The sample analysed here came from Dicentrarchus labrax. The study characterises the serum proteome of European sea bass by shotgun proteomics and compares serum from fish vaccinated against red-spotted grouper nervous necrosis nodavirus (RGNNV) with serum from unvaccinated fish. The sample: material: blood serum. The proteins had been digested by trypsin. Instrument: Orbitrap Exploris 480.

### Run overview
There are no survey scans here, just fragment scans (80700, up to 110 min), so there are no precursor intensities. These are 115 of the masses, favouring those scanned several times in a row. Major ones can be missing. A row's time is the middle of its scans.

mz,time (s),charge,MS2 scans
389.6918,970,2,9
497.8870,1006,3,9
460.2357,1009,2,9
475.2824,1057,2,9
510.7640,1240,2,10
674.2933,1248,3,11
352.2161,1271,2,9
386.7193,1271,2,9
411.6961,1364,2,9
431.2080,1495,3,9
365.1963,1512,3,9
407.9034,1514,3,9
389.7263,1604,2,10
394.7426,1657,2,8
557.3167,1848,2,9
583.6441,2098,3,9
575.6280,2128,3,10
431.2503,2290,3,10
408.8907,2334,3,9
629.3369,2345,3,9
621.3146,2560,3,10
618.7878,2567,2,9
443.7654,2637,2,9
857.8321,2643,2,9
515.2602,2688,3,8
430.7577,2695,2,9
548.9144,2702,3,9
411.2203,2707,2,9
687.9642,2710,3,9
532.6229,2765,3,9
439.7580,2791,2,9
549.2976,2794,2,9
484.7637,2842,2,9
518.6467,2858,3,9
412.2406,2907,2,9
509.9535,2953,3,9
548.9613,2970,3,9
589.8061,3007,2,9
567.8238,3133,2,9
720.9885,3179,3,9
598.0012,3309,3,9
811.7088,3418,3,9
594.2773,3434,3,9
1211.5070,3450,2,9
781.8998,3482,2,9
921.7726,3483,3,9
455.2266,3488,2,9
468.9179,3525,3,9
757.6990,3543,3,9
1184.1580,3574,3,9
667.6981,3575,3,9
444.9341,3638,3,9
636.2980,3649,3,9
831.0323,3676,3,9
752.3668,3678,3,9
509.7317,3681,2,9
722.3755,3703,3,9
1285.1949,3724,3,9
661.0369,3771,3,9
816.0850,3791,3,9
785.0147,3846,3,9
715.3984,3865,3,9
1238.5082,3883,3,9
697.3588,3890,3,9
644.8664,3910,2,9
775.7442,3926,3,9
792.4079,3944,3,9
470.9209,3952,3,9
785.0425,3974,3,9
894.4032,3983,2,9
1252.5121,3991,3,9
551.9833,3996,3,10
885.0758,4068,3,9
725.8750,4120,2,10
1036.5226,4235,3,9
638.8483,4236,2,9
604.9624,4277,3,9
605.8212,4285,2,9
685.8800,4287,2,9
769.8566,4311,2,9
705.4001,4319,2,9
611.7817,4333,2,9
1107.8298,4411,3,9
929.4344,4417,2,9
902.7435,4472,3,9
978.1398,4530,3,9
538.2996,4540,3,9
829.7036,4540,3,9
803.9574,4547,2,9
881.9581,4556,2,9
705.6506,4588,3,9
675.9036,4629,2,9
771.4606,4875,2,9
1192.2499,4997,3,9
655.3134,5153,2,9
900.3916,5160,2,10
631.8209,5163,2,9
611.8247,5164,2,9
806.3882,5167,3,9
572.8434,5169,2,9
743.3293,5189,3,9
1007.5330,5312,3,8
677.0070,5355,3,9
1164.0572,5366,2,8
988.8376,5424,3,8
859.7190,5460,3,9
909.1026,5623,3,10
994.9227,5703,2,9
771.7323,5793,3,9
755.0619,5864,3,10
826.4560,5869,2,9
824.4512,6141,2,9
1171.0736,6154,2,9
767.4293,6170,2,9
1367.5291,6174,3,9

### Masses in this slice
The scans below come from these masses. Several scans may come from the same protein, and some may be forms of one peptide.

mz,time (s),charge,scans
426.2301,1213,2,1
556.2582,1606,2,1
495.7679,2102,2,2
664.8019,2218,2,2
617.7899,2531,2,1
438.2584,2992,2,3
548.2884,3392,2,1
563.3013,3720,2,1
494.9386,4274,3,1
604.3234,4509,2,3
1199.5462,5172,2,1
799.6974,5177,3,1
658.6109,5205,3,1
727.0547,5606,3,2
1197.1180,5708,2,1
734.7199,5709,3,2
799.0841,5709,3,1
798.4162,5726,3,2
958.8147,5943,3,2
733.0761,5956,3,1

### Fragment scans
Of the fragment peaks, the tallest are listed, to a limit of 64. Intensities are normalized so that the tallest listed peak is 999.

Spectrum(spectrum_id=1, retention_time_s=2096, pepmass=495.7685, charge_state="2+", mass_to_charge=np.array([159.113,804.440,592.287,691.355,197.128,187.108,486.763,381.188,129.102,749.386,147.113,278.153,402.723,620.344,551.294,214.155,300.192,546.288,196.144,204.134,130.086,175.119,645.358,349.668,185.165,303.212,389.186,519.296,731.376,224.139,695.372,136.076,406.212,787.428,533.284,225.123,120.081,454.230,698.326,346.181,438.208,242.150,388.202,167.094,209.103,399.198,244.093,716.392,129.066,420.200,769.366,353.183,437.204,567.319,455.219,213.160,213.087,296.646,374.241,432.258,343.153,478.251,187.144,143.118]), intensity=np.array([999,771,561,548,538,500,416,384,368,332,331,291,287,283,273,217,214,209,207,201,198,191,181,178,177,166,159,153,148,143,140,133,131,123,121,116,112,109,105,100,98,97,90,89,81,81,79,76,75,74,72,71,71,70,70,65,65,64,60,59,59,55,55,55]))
Marked peaks:
| m/z | ion |
|---|---|
| 486.763 | prec-H2O^2 |
| 129.102 | y1-H2O |
| 749.386 | y6 |
| 147.113 | y1 |
| 278.153 | y2 |
| 620.344 | y5 |
| 214.155 | a2 |
| 130.086 | y1-NH3 |
| 389.186 | y3-NH3 |
| 519.296 | y4 |
| 731.376 | y6-H2O |
| 224.139 | b2-H2O |
| 695.372 | b6-H2O |
| 406.212 | y3 |
| 225.123 | b2-NH3 |
| 454.230 | b4-H2O |
| 242.150 | b2 |
| 388.202 | y3-H2O |
| 353.183 | b3-H2O |
| 567.319 | b5-H2O |
| 455.219 | b4-NH3 |
Hits:
* QLETLQMK	0.99
Protein: LRRCT domain-containing protein (A0A8P4KES8)
Probable co-eluting peptide: AHGATIM(+15.99)AAVGDAVGK, charge 3, m/z 495.59; its peaks: y2 204.134, b2 209.103, y4 374.241, b5 438.208, y6 546.288, b6 551.294, y7 645.358, b7 698.326, y8 716.392, b8 769.366, y9 787.428

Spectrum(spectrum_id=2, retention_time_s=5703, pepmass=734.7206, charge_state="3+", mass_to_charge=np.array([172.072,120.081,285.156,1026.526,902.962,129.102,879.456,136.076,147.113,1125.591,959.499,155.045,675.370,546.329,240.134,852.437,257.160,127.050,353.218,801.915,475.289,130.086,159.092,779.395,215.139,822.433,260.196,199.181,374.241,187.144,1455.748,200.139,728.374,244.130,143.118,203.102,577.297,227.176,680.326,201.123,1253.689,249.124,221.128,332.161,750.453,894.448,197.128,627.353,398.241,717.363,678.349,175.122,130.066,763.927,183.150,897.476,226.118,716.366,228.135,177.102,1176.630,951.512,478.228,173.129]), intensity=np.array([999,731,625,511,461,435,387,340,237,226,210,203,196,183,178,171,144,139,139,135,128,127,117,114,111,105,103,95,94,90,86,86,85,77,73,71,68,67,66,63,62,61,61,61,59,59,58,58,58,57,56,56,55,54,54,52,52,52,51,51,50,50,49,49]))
Marked peaks:
| m/z | ion |
|---|---|
| 172.072 | b2 |
| 120.081 | Imm-F |
| 285.156 | b3 |
| 1026.526 | y9 |
| 902.962 | y16^2 |
| 129.102 | y1-H2O |
| 879.456 | y8 |
| 147.113 | y1 |
| 1125.591 | y10 |
| 959.499 | y17^2 |
| 155.045 | b2-NH3 |
| 675.370 | y6 |
| 546.329 | y5 |
| 852.437 | y15^2 |
| 257.160 | a3 |
| 801.915 | y14^2 |
| 475.289 | y4 |
| 130.086 | y1-NH3 |
| 215.139 | int(LT) |
| 822.433 | y7 |
| 260.196 | y2 |
| 199.181 | int(LL-CO) |
| 374.241 | y3 |
| 187.144 | int(LT-CO) |
| 1455.748 | y13 |
| 200.139 | int(NL-CO) |
| 728.374 | y13^2 |
| 244.130 | int(DK) |
| 203.102 | int(TT) |
| 227.176 | int(LL) |
| 1253.689 | y11 |
| 249.124 | int(TF) |
| 221.128 | int(TF-CO) |
| 894.448 | y16-NH3^2 |
| 197.128 | int(LT-H2O) |
| 627.353 | y11^2 |
| 398.241 | b4 |
| 228.135 | int(NL) |
| 1176.630 | b11 |
| 478.228 | int(FSDK) |
Hits:
* GNLLTTFSDKVFGFEATNLK	0.99
Protein: LRRCT domain-containing protein (A0A8P4KES8)

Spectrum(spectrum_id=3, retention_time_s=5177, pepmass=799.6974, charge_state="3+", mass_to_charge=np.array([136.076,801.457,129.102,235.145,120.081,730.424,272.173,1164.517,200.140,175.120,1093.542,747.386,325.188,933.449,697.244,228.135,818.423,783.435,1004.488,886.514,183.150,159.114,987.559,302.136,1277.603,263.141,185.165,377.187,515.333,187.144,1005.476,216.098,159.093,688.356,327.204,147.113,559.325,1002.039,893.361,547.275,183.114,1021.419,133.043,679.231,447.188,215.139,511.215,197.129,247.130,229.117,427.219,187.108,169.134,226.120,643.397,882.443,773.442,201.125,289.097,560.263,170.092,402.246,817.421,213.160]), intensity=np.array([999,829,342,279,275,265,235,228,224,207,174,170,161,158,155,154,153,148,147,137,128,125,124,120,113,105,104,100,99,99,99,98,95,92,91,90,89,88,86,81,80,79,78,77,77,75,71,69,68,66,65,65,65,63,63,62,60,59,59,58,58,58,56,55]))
Marked peaks:
| m/z | ion |
|---|---|
| 120.081 | Imm-F |
| 272.173 | y2 |
| 1164.517 | y11 |
| 175.120 | y1 |
| 747.386 | y7 |
| 325.188 | int(PVQ) |
| 933.449 | y9 |
| 697.244 | b5 |
| 228.135 | y4-NH3^2 |
| 818.423 | y8 |
| 1004.488 | y10 |
| 1277.603 | y12 |
| 327.204 | int(VQV) |
| 559.325 | y5 |
| 893.361 | b7 |
| 1021.419 | b8 |
| 133.043 | a1 |
| 679.231 | b5-H2O |
| 289.097 | b2 |
Hits:
* C(+57.02)QC(+57.02)FTPVQVLC(+57.02)ADAGMSSLPR	0.99
Protein: LRRCT domain-containing protein (A0A8P4KES8)

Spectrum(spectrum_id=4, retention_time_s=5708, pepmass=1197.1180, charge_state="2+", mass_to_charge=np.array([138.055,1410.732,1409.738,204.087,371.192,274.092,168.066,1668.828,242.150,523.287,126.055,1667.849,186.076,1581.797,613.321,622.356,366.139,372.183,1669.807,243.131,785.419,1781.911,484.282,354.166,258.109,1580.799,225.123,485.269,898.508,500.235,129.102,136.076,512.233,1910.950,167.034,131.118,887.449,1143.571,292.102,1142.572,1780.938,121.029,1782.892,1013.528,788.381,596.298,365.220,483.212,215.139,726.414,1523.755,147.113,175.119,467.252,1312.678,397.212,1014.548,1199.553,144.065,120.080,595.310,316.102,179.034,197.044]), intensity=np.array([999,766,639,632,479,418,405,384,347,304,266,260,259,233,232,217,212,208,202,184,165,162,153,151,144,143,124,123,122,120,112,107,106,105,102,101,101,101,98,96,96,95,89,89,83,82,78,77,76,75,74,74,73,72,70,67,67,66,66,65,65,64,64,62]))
Marked peaks:
| m/z | ion |
|---|---|
| 1410.732 | y13 isotope |
| 1409.738 | y13 |
| 371.192 | b3 |
| 242.150 | b2 |
| 523.287 | y5 |
| 1667.849 | y16 |
| 1581.797 | y15 isotope |
| 613.321 | b5 |
| 622.356 | y6 |
| 785.419 | y7 |
| 484.282 | b4 |
| 354.166 | b3-NH3 |
| 1580.799 | y15 |
| 225.123 | b2-NH3 |
| 898.508 | y8 |
| 500.235 | int(QELE) |
| 129.102 | y1-H2O |
| 136.076 | Imm-Y |
| 512.233 | int(PGLED) |
| 1910.950 | b18-NH3 |
| 1143.571 | y10 isotope |
| 1142.572 | y10 |
| 1013.528 | y9 |
| 596.298 | b5-NH3 |
| 365.220 | y3 |
| 726.414 | b6 |
| 1523.755 | y14 |
| 147.113 | y1 |
| 467.252 | b4-NH3 |
| 1312.678 | y12 |
| 120.080 | Imm-F |
| 595.310 | b5-H2O |
Hits:
* LQELEISGNPGLEDLYVGTFAK	0.99
Protein: LRRCT domain-containing protein (A0A8P4KES8)

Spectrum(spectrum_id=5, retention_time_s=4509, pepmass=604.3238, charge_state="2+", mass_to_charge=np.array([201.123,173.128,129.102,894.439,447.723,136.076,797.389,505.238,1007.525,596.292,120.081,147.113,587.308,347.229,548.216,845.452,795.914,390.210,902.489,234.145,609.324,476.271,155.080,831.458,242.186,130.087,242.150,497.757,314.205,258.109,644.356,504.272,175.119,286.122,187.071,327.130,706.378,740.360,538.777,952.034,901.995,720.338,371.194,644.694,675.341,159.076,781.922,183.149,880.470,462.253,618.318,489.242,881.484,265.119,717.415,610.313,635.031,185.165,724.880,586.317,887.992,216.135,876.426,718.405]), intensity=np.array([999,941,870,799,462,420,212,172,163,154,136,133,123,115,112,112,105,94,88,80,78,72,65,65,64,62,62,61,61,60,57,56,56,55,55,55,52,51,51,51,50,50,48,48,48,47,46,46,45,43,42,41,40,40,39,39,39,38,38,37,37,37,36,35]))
Marked peaks:
| m/z | ion |
|---|---|
| 201.123 | b2 |
| 173.128 | a2 |
| 129.102 | y1-H2O |
| 894.439 | y8 |
| 447.723 | y8^2 |
| 797.389 | y7 |
| 1007.525 | y9 |
| 120.081 | Imm-F |
| 147.113 | y1 |
| 347.229 | y3 |
| 548.216 | int(PGMFD) |
| 609.324 | y5 |
| 155.080 | int(PG) |
| 242.186 | y2-H2O |
| 130.087 | y1-NH3 |
| 314.205 | b3 |
| 286.122 | int(PGM) |
| 740.360 | y6 |
| 462.253 | y4 |
| 876.426 | y8-H2O |
Hits:
* TVLPGMFDSLK	0.98
Protein: LRRCT domain-containing protein (A0A8P4KES8)

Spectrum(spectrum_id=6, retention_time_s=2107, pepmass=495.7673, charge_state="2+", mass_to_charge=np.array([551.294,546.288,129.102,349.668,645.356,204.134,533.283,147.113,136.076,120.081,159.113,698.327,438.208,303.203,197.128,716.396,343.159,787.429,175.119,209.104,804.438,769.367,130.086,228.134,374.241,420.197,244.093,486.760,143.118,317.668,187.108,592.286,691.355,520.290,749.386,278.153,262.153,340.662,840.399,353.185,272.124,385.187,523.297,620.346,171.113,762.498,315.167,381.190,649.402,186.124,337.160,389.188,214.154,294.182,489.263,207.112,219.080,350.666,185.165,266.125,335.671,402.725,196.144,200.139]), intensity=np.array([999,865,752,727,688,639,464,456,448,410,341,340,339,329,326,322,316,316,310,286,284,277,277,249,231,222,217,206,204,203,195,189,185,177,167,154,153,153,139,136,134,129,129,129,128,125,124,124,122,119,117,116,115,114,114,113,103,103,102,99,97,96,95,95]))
The same precursor as scan 1 and at about the same time. Shared peaks include that scan's y1, y2, y5 and y6.
Marked peaks:
| m/z | ion |
|---|---|
| 129.102 | y1-H2O |
| 147.113 | y1 |
| 130.086 | y1-NH3 |
| 486.760 | prec-H2O^2 |
| 749.386 | y6 |
| 278.153 | y2 |
| 353.185 | b3-H2O |
| 620.346 | y5 |
| 389.188 | y3-NH3 |
| 214.154 | a2 |
Hits:
* QLETLQMK	0.90
Protein: LRRCT domain-containing protein (A0A8P4KES8)
Probable co-eluting peptide: AHGATIM(+15.99)AAVGDAVGK, charge 3, m/z 495.59; its peaks: y2 204.134, b2 209.104, b3 266.125, y3 303.203, b4 337.160, y4 374.241, b5 438.208, y5 489.263, y6 546.288, b6 551.294, y7 645.356, b7 698.327, y8 716.396, b8 769.367, y9 787.429, b9 840.399

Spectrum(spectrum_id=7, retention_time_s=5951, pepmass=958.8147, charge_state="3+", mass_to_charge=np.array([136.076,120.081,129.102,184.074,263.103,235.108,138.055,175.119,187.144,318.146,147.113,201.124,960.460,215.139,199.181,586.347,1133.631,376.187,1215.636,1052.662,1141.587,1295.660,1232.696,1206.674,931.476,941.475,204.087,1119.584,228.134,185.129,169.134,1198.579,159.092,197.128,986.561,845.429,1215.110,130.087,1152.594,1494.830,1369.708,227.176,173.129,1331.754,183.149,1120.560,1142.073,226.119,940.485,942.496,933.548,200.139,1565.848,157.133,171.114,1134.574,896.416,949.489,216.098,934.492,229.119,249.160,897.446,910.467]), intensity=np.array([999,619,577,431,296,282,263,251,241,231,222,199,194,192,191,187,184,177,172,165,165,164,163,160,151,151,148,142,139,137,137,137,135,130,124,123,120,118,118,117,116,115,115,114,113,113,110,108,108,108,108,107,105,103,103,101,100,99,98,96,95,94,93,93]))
Marked peaks:
| m/z | ion |
|---|---|
| 136.076 | Imm-Y |
| 120.081 | Imm-F |
| 129.102 | y1-H2O |
| 263.103 | b2 |
| 235.108 | a2 |
| 147.113 | y1 |
| 376.187 | b3 |
| 931.476 | y8 |
| 1119.584 | y20^2 |
| 130.087 | y1-NH3 |
| 1369.708 | y12 |
Hits:
* DFIIM(+15.99)SSSLAYLFSHTLEESPQLTK as its M+1 isotope	0.90
Protein: LRRCT domain-containing protein (A0A8P4KES8)

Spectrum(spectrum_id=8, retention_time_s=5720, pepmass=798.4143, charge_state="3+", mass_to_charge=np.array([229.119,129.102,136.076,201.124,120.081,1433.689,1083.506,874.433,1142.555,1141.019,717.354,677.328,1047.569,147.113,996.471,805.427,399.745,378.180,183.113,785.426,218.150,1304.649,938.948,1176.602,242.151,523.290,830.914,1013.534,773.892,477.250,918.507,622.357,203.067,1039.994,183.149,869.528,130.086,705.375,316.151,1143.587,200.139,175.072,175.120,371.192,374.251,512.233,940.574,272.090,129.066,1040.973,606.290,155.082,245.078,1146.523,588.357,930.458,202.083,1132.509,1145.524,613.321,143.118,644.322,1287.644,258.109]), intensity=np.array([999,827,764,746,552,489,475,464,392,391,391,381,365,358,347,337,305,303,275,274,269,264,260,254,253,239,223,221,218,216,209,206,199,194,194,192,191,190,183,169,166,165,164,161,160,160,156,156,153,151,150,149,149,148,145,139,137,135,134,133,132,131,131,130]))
Same neutral mass as scan 4, in a different charge state and at about the same time. The peaks in common include scan 4's b2, b3, b5, y1, y5, y6, y7 and y9.
Marked peaks:
| m/z | ion |
|---|---|
| 129.102 | y1-H2O |
| 136.076 | Imm-Y |
| 201.124 | y2-NH3 |
| 120.081 | Imm-F |
| 147.113 | y1 |
| 183.113 | y3^2 |
| 785.426 | y7 |
| 218.150 | y2 |
| 242.151 | b2 |
| 523.290 | y5 |
| 1013.534 | y9 |
| 622.357 | y6 |
| 130.086 | y1-NH3 |
| 705.375 | y13^2 |
| 200.139 | y2-H2O |
| 371.192 | b3 |
| 512.233 | int(PGLED) |
| 613.321 | b5 |
Hits:
* LQELEISGNPGLEDLYVGTFAK	0.99
Protein: LRRCT domain-containing protein (A0A8P4KES8)
Probable co-eluting peptide: IDSSDESNIEQEEIKAEVC(+57.02)AK, charge 3, m/z 798.70; its peaks: b2 229.119, b3 316.151, y3 378.180, y4 477.250, y5 606.290, y6 677.328, y7 805.427, y8 918.507, y10 1176.602, y11 1304.649, y12 1433.689

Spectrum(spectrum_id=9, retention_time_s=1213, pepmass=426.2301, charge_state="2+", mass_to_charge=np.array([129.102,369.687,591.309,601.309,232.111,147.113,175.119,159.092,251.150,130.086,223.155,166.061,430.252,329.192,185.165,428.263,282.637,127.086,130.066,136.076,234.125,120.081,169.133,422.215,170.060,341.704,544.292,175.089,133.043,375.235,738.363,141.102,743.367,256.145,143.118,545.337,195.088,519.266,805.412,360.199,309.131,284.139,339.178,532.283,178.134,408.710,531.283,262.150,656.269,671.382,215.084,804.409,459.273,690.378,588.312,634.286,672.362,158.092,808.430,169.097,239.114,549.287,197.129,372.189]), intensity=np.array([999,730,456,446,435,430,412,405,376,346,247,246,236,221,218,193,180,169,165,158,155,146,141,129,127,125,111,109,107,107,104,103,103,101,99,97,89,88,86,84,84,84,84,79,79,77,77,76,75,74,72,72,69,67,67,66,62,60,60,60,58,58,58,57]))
Marked peaks:
| m/z | ion |
|---|---|
| 129.102 | y1-H2O |
| 369.687 | y6^2 |
| 601.309 | y5 |
| 147.113 | y1 |
| 159.092 | Imm-W |
| 251.150 | b2 |
| 130.086 | y1-NH3 |
| 223.155 | a2 |
| 422.215 | b4 |
| 544.292 | y4 |
| 738.363 | y6 |
| 519.266 | b5 |
| 309.131 | int(HGN) |
Hits:
* LHGNPWK	0.99
Protein: LRRCT domain-containing protein (A0A8P4KES8)

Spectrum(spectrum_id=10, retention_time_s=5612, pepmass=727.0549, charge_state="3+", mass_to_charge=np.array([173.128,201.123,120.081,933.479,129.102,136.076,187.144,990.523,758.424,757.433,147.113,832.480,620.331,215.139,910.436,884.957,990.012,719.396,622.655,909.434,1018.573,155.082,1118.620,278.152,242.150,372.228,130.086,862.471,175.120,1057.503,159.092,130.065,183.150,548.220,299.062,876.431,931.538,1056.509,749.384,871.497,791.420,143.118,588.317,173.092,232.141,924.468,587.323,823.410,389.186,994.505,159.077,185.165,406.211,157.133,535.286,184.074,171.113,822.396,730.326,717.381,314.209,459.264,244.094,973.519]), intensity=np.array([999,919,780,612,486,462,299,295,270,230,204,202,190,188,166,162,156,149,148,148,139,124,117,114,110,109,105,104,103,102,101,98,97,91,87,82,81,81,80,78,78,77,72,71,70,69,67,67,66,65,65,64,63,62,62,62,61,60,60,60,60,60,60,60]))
Compared with scan 5, this peptide measures about 971.51 Da heavier. Recurring here: that scan's b2, b3 and y1. Shifted by that mass, divided by the ion's charge: scan 5's y8^2 to 933.479 (y16^2 here).
Marked peaks:
| m/z | ion |
|---|---|
| 173.128 | a2 |
| 201.123 | b2 |
| 120.081 | Imm-F |
| 933.479 | y16^2 |
| 129.102 | y1-H2O |
| 187.144 | int(TL-CO) |
| 990.523 | y8 |
| 147.113 | y1 |
| 215.139 | int(TL) |
| 884.957 | y15^2 |
| 990.012 | y17^2 |
| 622.655 | y16^3 |
| 155.082 | int(PG) |
| 1118.620 | y9 |
| 278.152 | y2 |
| 242.150 | int(QL) |
| 130.086 | y1-NH3 |
| 862.471 | y7 |
| 548.220 | int(PGMFD) |
| 876.431 | y15-NH3^2 |
| 749.384 | y6 |
| 924.468 | y16-H2O^2 |
| 389.186 | y3-NH3 |
| 406.211 | y3 |
| 717.381 | y12^2 |
| 314.209 | b3 |
| 973.519 | y8-NH3 |
Hits:
* TVLPGMFDSLKQLETLQMK	0.99
Protein: LRRCT domain-containing protein (A0A8P4KES8)

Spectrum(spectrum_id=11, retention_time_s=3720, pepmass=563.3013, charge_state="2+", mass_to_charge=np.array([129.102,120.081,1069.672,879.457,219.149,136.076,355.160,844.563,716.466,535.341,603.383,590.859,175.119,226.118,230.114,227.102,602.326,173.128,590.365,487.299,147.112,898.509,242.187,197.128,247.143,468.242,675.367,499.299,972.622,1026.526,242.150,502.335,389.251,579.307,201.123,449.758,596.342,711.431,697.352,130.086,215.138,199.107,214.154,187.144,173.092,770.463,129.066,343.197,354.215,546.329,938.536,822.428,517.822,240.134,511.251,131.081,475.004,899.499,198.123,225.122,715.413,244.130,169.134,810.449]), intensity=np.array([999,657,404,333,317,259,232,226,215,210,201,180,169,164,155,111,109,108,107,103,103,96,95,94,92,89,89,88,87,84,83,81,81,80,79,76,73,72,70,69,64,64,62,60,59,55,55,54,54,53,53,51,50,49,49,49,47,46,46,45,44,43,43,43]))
Relative to scan 2, the neutral mass is about 1076.55 Da lighter. Recurring here: that scan's y1, y5, y6, y7, y8 and y9.
Marked peaks:
| m/z | ion |
|---|---|
| 129.102 | y1-H2O |
| 120.081 | Imm-F |
| 879.457 | y8 |
| 219.149 | a2 |
| 147.112 | y1 |
| 242.187 | y2-H2O |
| 247.143 | b2 |
| 675.367 | y6 |
| 1026.526 | y9 |
| 130.086 | y1-NH3 |
| 546.329 | y5 |
| 822.428 | y7 |
Hits:
* VFGFEATNLK	0.99
Protein: LRRCT domain-containing protein (A0A8P4KES8)

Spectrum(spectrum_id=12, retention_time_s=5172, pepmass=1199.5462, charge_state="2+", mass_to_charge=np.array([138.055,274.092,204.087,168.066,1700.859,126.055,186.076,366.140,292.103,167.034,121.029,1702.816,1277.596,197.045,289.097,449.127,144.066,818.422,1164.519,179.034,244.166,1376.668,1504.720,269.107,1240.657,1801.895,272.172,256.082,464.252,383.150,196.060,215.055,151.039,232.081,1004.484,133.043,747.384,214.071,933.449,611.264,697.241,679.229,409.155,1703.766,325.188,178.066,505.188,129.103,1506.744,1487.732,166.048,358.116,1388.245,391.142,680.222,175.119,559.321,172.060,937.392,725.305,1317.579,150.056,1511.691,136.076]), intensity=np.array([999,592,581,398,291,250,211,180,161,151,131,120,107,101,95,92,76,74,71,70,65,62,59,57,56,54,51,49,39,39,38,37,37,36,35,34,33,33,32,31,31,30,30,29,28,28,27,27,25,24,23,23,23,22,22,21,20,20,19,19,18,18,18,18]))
Marked peaks:
| m/z | ion |
|---|---|
| 1700.859 | y16 |
| 1277.596 | y12 |
| 289.097 | b2 |
| 449.127 | b3 |
| 818.422 | y8 |
| 1164.519 | y11 |
| 1376.668 | y13 |
| 1504.720 | y14 |
| 1801.895 | y17 |
| 272.172 | y2 |
| 1004.484 | y10 |
| 133.043 | a1 |
| 747.384 | y7 |
| 933.449 | y9 |
| 697.241 | b5 |
| 679.229 | b5-H2O |
| 680.222 | b5-NH3 |
| 175.119 | y1 |
| 559.321 | y5 |
Hits:
* C(+57.02)QC(+57.02)FTPVQVLC(+57.02)ADAGMSSLPR as its M+1 isotope	0.99
Protein: LRRCT domain-containing protein (A0A8P4KES8)

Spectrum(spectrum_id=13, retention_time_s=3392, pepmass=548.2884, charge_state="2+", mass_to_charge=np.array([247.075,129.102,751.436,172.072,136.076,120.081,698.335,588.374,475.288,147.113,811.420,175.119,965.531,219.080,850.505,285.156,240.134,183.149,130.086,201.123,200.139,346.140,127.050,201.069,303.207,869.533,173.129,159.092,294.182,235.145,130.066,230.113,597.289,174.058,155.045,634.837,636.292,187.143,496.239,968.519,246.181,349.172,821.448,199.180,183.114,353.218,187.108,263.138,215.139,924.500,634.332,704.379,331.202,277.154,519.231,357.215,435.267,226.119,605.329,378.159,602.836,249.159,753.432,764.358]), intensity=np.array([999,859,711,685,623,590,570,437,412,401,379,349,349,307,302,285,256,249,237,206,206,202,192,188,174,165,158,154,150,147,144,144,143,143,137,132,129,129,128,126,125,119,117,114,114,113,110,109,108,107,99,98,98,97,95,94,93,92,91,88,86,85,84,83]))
Compared with scan 2, this peptide measures about 1106.58 Da lighter. The peaks in common include that scan's b2, b3 and y1. Shifted by that mass: scan 2's y13 to 349.172 (y3 here).
Marked peaks:
| m/z | ion |
|---|---|
| 129.102 | y1-H2O |
| 172.072 | b2 |
| 120.081 | Imm-F |
| 698.335 | y6 |
| 147.113 | y1 |
| 811.420 | y7 |
| 285.156 | b3 |
| 130.086 | y1-NH3 |
| 597.289 | y5 |
| 155.045 | b2-NH3 |
| 496.239 | y4 |
| 349.172 | y3 |
| 924.500 | y8 |
Hits:
* GNLLTTFSDK	0.99
Protein: LRRCT domain-containing protein (A0A8P4KES8)

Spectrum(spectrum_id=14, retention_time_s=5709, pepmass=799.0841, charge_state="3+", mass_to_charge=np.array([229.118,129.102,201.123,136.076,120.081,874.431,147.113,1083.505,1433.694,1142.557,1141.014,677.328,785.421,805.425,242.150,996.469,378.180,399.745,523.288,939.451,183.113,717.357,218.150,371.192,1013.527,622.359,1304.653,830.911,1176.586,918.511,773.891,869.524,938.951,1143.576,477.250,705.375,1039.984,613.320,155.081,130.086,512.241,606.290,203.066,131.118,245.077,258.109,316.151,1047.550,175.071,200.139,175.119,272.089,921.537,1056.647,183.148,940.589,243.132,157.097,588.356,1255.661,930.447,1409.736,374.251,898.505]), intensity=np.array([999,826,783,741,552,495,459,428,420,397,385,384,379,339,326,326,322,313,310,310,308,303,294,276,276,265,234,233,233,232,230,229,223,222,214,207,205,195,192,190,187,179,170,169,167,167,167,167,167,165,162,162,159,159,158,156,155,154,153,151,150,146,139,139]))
Marked peaks:
| m/z | ion |
|---|---|
| 129.102 | y1-H2O |
| 201.123 | y2-NH3 |
| 136.076 | Imm-Y |
| 120.081 | Imm-F |
| 147.113 | y1 |
| 1142.557 | y10 |
| 785.421 | y7 |
| 242.150 | b2 |
| 523.288 | y5 |
| 183.113 | y3^2 |
| 218.150 | y2 |
| 371.192 | b3 |
| 1013.527 | y9 |
| 622.359 | y6 |
| 705.375 | y13^2 |
| 613.320 | b5 |
| 130.086 | y1-NH3 |
| 200.139 | y2-H2O |
| 1255.661 | y11 |
| 1409.736 | y13 |
| 898.505 | y8 |
Hits:
* LQELEISGNPGLEDLYVGTFAK as its M+2 isotope	0.98
Protein: LRRCT domain-containing protein (A0A8P4KES8)

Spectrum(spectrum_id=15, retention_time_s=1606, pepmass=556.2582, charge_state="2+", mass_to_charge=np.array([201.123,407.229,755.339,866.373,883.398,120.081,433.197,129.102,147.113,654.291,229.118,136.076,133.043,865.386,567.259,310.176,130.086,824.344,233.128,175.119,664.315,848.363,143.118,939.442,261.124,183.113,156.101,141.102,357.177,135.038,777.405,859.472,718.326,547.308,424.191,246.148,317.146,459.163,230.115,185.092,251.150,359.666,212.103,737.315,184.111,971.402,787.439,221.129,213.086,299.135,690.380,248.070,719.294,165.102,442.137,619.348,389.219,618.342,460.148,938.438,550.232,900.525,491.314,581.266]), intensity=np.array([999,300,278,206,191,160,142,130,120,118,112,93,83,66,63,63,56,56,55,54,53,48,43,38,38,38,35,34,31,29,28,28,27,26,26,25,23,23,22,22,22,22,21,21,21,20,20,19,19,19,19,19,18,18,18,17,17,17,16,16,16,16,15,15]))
Marked peaks:
| m/z | ion |
|---|---|
| 201.123 | a2 |
| 407.229 | y3 |
| 755.339 | y6 |
| 866.373 | y7-NH3 |
| 883.398 | y7 |
| 433.197 | y7-H2O^2 |
| 129.102 | y1-H2O |
| 147.113 | y1 |
| 654.291 | y5 |
| 229.118 | b2 |
| 136.076 | Imm-Y |
| 133.043 | Imm-C(cam) |
| 865.386 | y7-H2O |
| 567.259 | y4 |
| 310.176 | y2 |
| 130.086 | y1-NH3 |
| 233.128 | int(PY-CO) |
| 261.124 | int(PY) |
| 357.177 | b3 |
| 317.146 | int(QTS) |
| 230.115 | int(QT) |
| 212.103 | int(QT-H2O) |
| 299.135 | int(QTS-H2O) |
| 248.070 | int(SC(+57.02)) |
| 389.219 | y3-H2O |
| 550.232 | y4-NH3 |
Hits:
* DIQTSC(+57.02)PYK	0.99
Protein: LRRCT domain-containing protein (A0A8P4KES8)

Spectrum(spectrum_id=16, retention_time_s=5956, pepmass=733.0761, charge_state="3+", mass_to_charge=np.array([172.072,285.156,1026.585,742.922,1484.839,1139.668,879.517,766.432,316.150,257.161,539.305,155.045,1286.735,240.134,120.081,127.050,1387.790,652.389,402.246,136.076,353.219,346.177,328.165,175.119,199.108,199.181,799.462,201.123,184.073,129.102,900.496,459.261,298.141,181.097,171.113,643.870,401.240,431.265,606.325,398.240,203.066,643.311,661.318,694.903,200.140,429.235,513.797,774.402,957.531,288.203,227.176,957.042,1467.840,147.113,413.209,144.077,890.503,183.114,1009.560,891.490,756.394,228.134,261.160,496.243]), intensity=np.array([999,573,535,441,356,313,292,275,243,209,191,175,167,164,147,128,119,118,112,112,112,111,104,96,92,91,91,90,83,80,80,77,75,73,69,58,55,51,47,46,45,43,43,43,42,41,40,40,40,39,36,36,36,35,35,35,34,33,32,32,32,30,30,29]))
Marked peaks:
| m/z | ion |
|---|---|
| 172.072 | b2 |
| 285.156 | b3 |
| 1026.585 | y8 |
| 742.922 | y12^2 |
| 1484.839 | y12 |
| 1139.668 | y9 |
| 879.517 | y7 |
| 766.432 | y6 |
| 316.150 | int(ISD) |
| 257.161 | a3 |
| 539.305 | y4 |
| 155.045 | b2-NH3 |
| 1286.735 | y10 |
| 120.081 | Imm-F |
| 1387.790 | y11 |
| 652.389 | y5 |
| 402.246 | y3 |
| 346.177 | int(PTF) |
| 328.165 | int(PTF-H2O) |
| 175.119 | y1 |
| 199.108 | int(PT) |
| 199.181 | int(II-CO) |
| 799.462 | y13^2 |
| 201.123 | int(IS) |
| 900.496 | y15^2 |
| 459.261 | int(LPTF) |
| 298.141 | int(ISD-H2O) |
| 181.097 | int(PT-H2O) |
| 171.113 | int(PT-CO) |
| 643.870 | y10^2 |
| 606.325 | int(PTFLF) |
| 398.240 | b4 |
| 203.066 | int(SD) |
| 200.140 | int(NI-CO) |
| 429.235 | int(IISD) |
| 513.797 | y8^2 |
| 288.203 | y2 |
| 227.176 | int(II) |
| 957.042 | y16^2 |
| 144.077 | a2 |
| 183.114 | int(IS-H2O) |
| 1009.560 | y8-NH3 |
| 891.490 | y15-H2O^2 |
| 228.134 | int(NI) |
| 261.160 | int(FL) |
Hits:
* GNIISDLPTFLFLNLHNLR	0.99
Protein: LRRCT domain-containing protein (A0A8P4KES8)

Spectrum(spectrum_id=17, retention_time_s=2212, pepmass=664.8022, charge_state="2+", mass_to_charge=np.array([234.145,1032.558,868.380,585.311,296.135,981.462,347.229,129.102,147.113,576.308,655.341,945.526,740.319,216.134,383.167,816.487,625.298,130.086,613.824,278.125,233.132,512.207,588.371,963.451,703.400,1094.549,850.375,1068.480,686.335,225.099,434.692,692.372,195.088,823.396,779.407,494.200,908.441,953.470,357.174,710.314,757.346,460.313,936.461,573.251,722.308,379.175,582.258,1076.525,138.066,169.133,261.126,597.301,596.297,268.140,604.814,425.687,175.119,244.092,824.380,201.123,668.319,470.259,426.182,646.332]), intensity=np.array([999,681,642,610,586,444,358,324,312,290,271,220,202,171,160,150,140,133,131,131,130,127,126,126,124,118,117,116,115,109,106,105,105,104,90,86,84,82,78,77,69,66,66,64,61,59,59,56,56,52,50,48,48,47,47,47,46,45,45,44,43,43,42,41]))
Marked peaks:
| m/z | ion |
|---|---|
| 233.132 | a2 |
| 1068.480 | y9 |
| 692.372 | y6 |
| 779.407 | y7 |
| 908.441 | y8 |
| 261.126 | b2 |
| 175.119 | y1 |
Hits:
* M(+15.99)LC(+57.02)ESPGYLSR	0.90
Protein: LRRCT domain-containing protein (A0A8P4KES8)

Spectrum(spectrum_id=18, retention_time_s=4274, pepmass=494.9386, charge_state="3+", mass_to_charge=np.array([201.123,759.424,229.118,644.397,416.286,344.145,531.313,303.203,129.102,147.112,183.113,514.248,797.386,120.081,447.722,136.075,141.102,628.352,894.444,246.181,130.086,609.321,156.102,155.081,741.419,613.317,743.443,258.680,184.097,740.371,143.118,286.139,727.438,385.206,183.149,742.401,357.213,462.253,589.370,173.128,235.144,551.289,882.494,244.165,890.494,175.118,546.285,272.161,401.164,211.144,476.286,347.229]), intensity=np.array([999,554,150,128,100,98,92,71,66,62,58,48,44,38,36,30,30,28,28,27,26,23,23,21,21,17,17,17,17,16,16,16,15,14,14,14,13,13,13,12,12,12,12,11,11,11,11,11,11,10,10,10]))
Against scan 5, this peptide measures about 275.16 Da heavier. Recurring here: scan 5's y1, y3, y4, y5, y6, y7, y8 and y8^2. Moved by the same mass: scan 5's b2 to 476.286 (b4 here), b3 to 589.370 (b5 here).
Marked peaks:
| m/z | ion |
|---|---|
| 129.102 | y1-H2O |
| 147.112 | y1 |
| 797.386 | y7 |
| 120.081 | Imm-F |
| 447.722 | y8^2 |
| 894.444 | y8 |
| 130.086 | y1-NH3 |
| 609.321 | y5 |
| 743.443 | b7 |
| 740.371 | y6 |
| 462.253 | y4 |
| 589.370 | b5 |
| 476.286 | b4 |
| 347.229 | y3 |
Hits:
* FKTVLPGMFDSLK	0.90
Protein: LRRCT domain-containing protein (A0A8P4KES8)
Probable co-eluting peptide: DLDLDLGVK, charge 2, m/z 494.27; its peaks: b2 229.118, y2 246.181, y3 303.203, b3 344.145, y4 416.286, y5 531.313, y6 644.397, y7 759.424

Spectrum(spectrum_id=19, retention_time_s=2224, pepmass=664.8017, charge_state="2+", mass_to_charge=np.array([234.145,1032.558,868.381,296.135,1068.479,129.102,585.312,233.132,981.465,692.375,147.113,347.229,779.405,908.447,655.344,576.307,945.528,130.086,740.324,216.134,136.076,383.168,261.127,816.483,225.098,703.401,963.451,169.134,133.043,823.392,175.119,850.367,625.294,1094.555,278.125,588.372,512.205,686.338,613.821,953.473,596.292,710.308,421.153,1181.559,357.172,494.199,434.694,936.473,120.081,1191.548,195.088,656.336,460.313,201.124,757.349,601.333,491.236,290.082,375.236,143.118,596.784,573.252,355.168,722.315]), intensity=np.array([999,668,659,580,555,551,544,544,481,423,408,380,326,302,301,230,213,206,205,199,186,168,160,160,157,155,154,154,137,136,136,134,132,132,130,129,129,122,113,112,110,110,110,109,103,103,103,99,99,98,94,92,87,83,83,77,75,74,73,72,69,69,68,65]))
Same precursor as scan 17 and at about the same time. Shared peaks include scan 17's b2, y1, y6, y7, y8 and y9.
Marked peaks:
| m/z | ion |
|---|---|
| 1068.479 | y9 |
| 233.132 | a2 |
| 692.375 | y6 |
| 779.405 | y7 |
| 908.447 | y8 |
| 136.076 | Imm-Y |
| 261.127 | b2 |
| 133.043 | Imm-C(cam) |
| 175.119 | y1 |
| 421.153 | b3 |
| 1181.559 | y10 |
| 375.236 | y3 |
Hits:
* M(+15.99)LC(+57.02)ESPGYLSR	0.99
Protein: LRRCT domain-containing protein (A0A8P4KES8)

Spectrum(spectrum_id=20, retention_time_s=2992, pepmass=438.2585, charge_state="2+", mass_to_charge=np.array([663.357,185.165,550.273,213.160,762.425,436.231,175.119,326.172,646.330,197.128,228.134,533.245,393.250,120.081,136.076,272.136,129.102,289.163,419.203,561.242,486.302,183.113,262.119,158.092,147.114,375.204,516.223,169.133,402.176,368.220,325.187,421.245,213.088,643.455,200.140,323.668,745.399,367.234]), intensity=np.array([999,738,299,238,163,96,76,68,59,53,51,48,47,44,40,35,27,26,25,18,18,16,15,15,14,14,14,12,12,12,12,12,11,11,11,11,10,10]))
Marked peaks:
| m/z | ion |
|---|---|
| 663.357 | y5 |
| 185.165 | a2 |
| 550.273 | y4 |
| 213.160 | b2 |
| 762.425 | y6 |
| 436.231 | y3 |
| 175.119 | y1 |
| 646.330 | y5-NH3 |
| 228.134 | int(LN) |
| 533.245 | y4-NH3 |
| 120.081 | Imm-F |
| 272.136 | y2-NH3 |
| 289.163 | y2 |
| 419.203 | y3-NH3 |
| 262.119 | int(NF) |
| 158.092 | y1-NH3 |
| 375.204 | int(LNF) |
| 200.140 | int(LN-CO) |
| 323.668 | y5-NH3^2 |
| 745.399 | y6-NH3 |
Hits:
* LVLNFNR	0.98
Protein: LRRCT domain-containing protein (A0A8P4KES8)

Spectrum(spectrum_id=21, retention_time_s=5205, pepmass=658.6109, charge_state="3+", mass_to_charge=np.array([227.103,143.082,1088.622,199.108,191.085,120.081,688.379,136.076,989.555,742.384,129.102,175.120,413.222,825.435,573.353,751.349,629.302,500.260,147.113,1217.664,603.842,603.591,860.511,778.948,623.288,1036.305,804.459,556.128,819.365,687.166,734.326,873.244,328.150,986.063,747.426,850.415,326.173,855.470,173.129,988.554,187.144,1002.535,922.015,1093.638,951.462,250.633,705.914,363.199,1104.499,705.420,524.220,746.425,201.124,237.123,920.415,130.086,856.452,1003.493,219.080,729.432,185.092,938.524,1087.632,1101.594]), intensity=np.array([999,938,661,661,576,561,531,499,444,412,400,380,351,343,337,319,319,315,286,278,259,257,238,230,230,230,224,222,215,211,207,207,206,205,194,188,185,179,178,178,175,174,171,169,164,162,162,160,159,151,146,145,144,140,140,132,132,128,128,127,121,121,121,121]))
Marked peaks:
| m/z | ion |
|---|---|
| 688.379 | y5 |
| 136.076 | Imm-Y |
| 175.120 | y1 |
| 413.222 | y6^2 |
| 825.435 | y6 |
| 573.353 | y4 |
| 1036.305 | b7 |
| 556.128 | b4 |
| 687.166 | b5 |
| 873.244 | b6 |
| 938.524 | y7 |
| 1101.594 | y8 |
Hits:
* C(+39.99)DC(+57.02)HMWYLHDWVLR	0.70
Protein: LRRCT domain-containing protein (A0A8P4KES8), if the peptide is right

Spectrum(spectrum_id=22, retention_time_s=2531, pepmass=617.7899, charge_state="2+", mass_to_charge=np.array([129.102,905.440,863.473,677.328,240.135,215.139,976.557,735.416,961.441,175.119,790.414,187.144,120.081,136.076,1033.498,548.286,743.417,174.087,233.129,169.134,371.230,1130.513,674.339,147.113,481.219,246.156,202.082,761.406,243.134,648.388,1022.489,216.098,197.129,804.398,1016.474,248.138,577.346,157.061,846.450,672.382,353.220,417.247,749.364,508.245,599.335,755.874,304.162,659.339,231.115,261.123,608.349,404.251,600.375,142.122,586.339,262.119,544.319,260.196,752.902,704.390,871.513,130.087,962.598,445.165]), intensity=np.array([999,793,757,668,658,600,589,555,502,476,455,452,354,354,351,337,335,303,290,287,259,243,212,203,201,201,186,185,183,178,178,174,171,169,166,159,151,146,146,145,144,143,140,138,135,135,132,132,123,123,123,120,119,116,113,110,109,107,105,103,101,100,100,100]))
Marked peaks:
| m/z | ion |
|---|---|
| 905.440 | y7 |
| 677.328 | y5 |
| 175.119 | y1 |
| 790.414 | y6 |
| 1033.498 | y8 |
| 548.286 | y4 |
| 174.087 | a2 |
| 202.082 | b2 |
| 1016.474 | y8-NH3 |
| 417.247 | y3 |
| 508.245 | y8-H2O^2 |
| 304.162 | y2 |
| 445.165 | b4 |
Hits:
* NSQDIEMLER	0.99
Protein: LRRCT domain-containing protein (A0A8P4KES8)
Probable co-eluting peptide: LEPYTEDMKAQIQQR, charge 3, m/z 617.31; its peaks: b2 243.134, y4 544.319, y5 672.382, y6 743.417, y7 871.513

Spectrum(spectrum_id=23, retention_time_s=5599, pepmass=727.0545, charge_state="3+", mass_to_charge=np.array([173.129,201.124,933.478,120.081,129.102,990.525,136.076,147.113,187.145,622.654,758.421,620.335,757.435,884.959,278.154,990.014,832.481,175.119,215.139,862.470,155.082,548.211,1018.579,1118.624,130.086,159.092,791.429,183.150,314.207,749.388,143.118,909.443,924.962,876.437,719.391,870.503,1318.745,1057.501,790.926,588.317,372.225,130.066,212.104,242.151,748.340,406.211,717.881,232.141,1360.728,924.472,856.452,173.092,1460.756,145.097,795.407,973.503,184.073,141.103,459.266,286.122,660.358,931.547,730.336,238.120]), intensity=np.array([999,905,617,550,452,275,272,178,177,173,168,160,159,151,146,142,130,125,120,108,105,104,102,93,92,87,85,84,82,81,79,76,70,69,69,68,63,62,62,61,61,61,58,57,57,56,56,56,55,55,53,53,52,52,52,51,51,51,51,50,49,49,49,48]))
The same precursor as scan 10 and at about the same time. The peaks in common include that scan's y6, y7, y8, y9, y15^2, y16^2, y16^3 and y17^2.
Marked peaks:
| m/z | ion |
|---|---|
| 173.129 | a2 |
| 201.124 | b2 |
| 933.478 | y16^2 |
| 120.081 | Imm-F |
| 129.102 | y1-H2O |
| 990.525 | y8 |
| 147.113 | y1 |
| 187.145 | int(TL-CO) |
| 622.654 | y16^3 |
| 620.335 | y5 |
| 884.959 | y15^2 |
| 278.154 | y2 |
| 990.014 | y17^2 |
| 215.139 | int(TL) |
| 862.470 | y7 |
| 155.082 | int(PG) |
| 1118.624 | y9 |
| 130.086 | y1-NH3 |
| 791.429 | y13^2 isotope |
| 314.207 | b3 |
| 749.388 | y6 |
| 924.962 | y16-NH3^2 |
| 876.437 | y15-NH3^2 |
| 1318.745 | y11 |
| 790.926 | y13^2 |
| 242.151 | int(QL) |
| 406.211 | y3 |
| 924.472 | y16-H2O^2 |
| 856.452 | y14^2 |
| 973.503 | y8-NH3 |
| 286.122 | int(PGM) |
Hits:
* TVLPGMFDSLKQLETLQMK	0.99
Protein: LRRCT domain-containing protein (A0A8P4KES8)

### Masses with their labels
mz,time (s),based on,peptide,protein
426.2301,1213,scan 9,LHGNPWK,LRRCT domain-containing protein (A0A8P4KES8)
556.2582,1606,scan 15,DIQTSC(+57.02)PYK,LRRCT domain-containing protein (A0A8P4KES8)
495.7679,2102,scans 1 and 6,QLETLQMK,LRRCT domain-containing protein (A0A8P4KES8)
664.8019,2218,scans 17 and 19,M(+15.99)LC(+57.02)ESPGYLSR,LRRCT domain-containing protein (A0A8P4KES8)
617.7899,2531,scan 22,NSQDIEMLER,LRRCT domain-containing protein (A0A8P4KES8)
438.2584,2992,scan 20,LVLNFNR,LRRCT domain-containing protein (A0A8P4KES8)
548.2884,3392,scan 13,GNLLTTFSDK,LRRCT domain-containing protein (A0A8P4KES8)
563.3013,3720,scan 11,VFGFEATNLK,LRRCT domain-containing protein (A0A8P4KES8)
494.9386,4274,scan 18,FKTVLPGMFDSLK,LRRCT domain-containing protein (A0A8P4KES8)
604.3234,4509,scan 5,TVLPGMFDSLK,LRRCT domain-containing protein (A0A8P4KES8)
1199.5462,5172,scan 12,C(+57.02)QC(+57.02)FTPVQVLC(+57.02)ADAGMSSLPR as its M+1 isotope,LRRCT domain-containing protein (A0A8P4KES8)
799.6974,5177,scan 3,C(+57.02)QC(+57.02)FTPVQVLC(+57.02)ADAGMSSLPR,LRRCT domain-containing protein (A0A8P4KES8)
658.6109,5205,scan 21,C(+39.99)DC(+57.02)HMWYLHDWVLR (uncertain),"LRRCT domain-containing protein (A0A8P4KES8), if the peptide is right"
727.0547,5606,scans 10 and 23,TVLPGMFDSLKQLETLQMK,LRRCT domain-containing protein (A0A8P4KES8)
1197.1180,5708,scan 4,LQELEISGNPGLEDLYVGTFAK,LRRCT domain-containing protein (A0A8P4KES8)
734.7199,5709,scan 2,GNLLTTFSDKVFGFEATNLK,LRRCT domain-containing protein (A0A8P4KES8)
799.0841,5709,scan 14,LQELEISGNPGLEDLYVGTFAK as its M+2 isotope,LRRCT domain-containing protein (A0A8P4KES8)
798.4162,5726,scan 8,LQELEISGNPGLEDLYVGTFAK,LRRCT domain-containing protein (A0A8P4KES8)
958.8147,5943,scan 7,DFIIM(+15.99)SSSLAYLFSHTLEESPQLTK as its M+1 isotope,LRRCT domain-containing protein (A0A8P4KES8)
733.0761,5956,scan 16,GNIISDLPTFLFLNLHNLR,LRRCT domain-containing protein (A0A8P4KES8)

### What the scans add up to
- Scans 1, 2, 3, 4, 5, 6, 7, 8, 9, 10, 11, 12, 13, 14, 15, 16, 17, 18, 19, 20, 22 and 23: 16 peptides of LRRCT domain-containing protein (A0A8P4KES8). These scans cover residues 22-51, 59-83, 105-126, 133-179, 231-250, 372-378 and 393-413 of its 494 residues. Scan 21 may belong here too.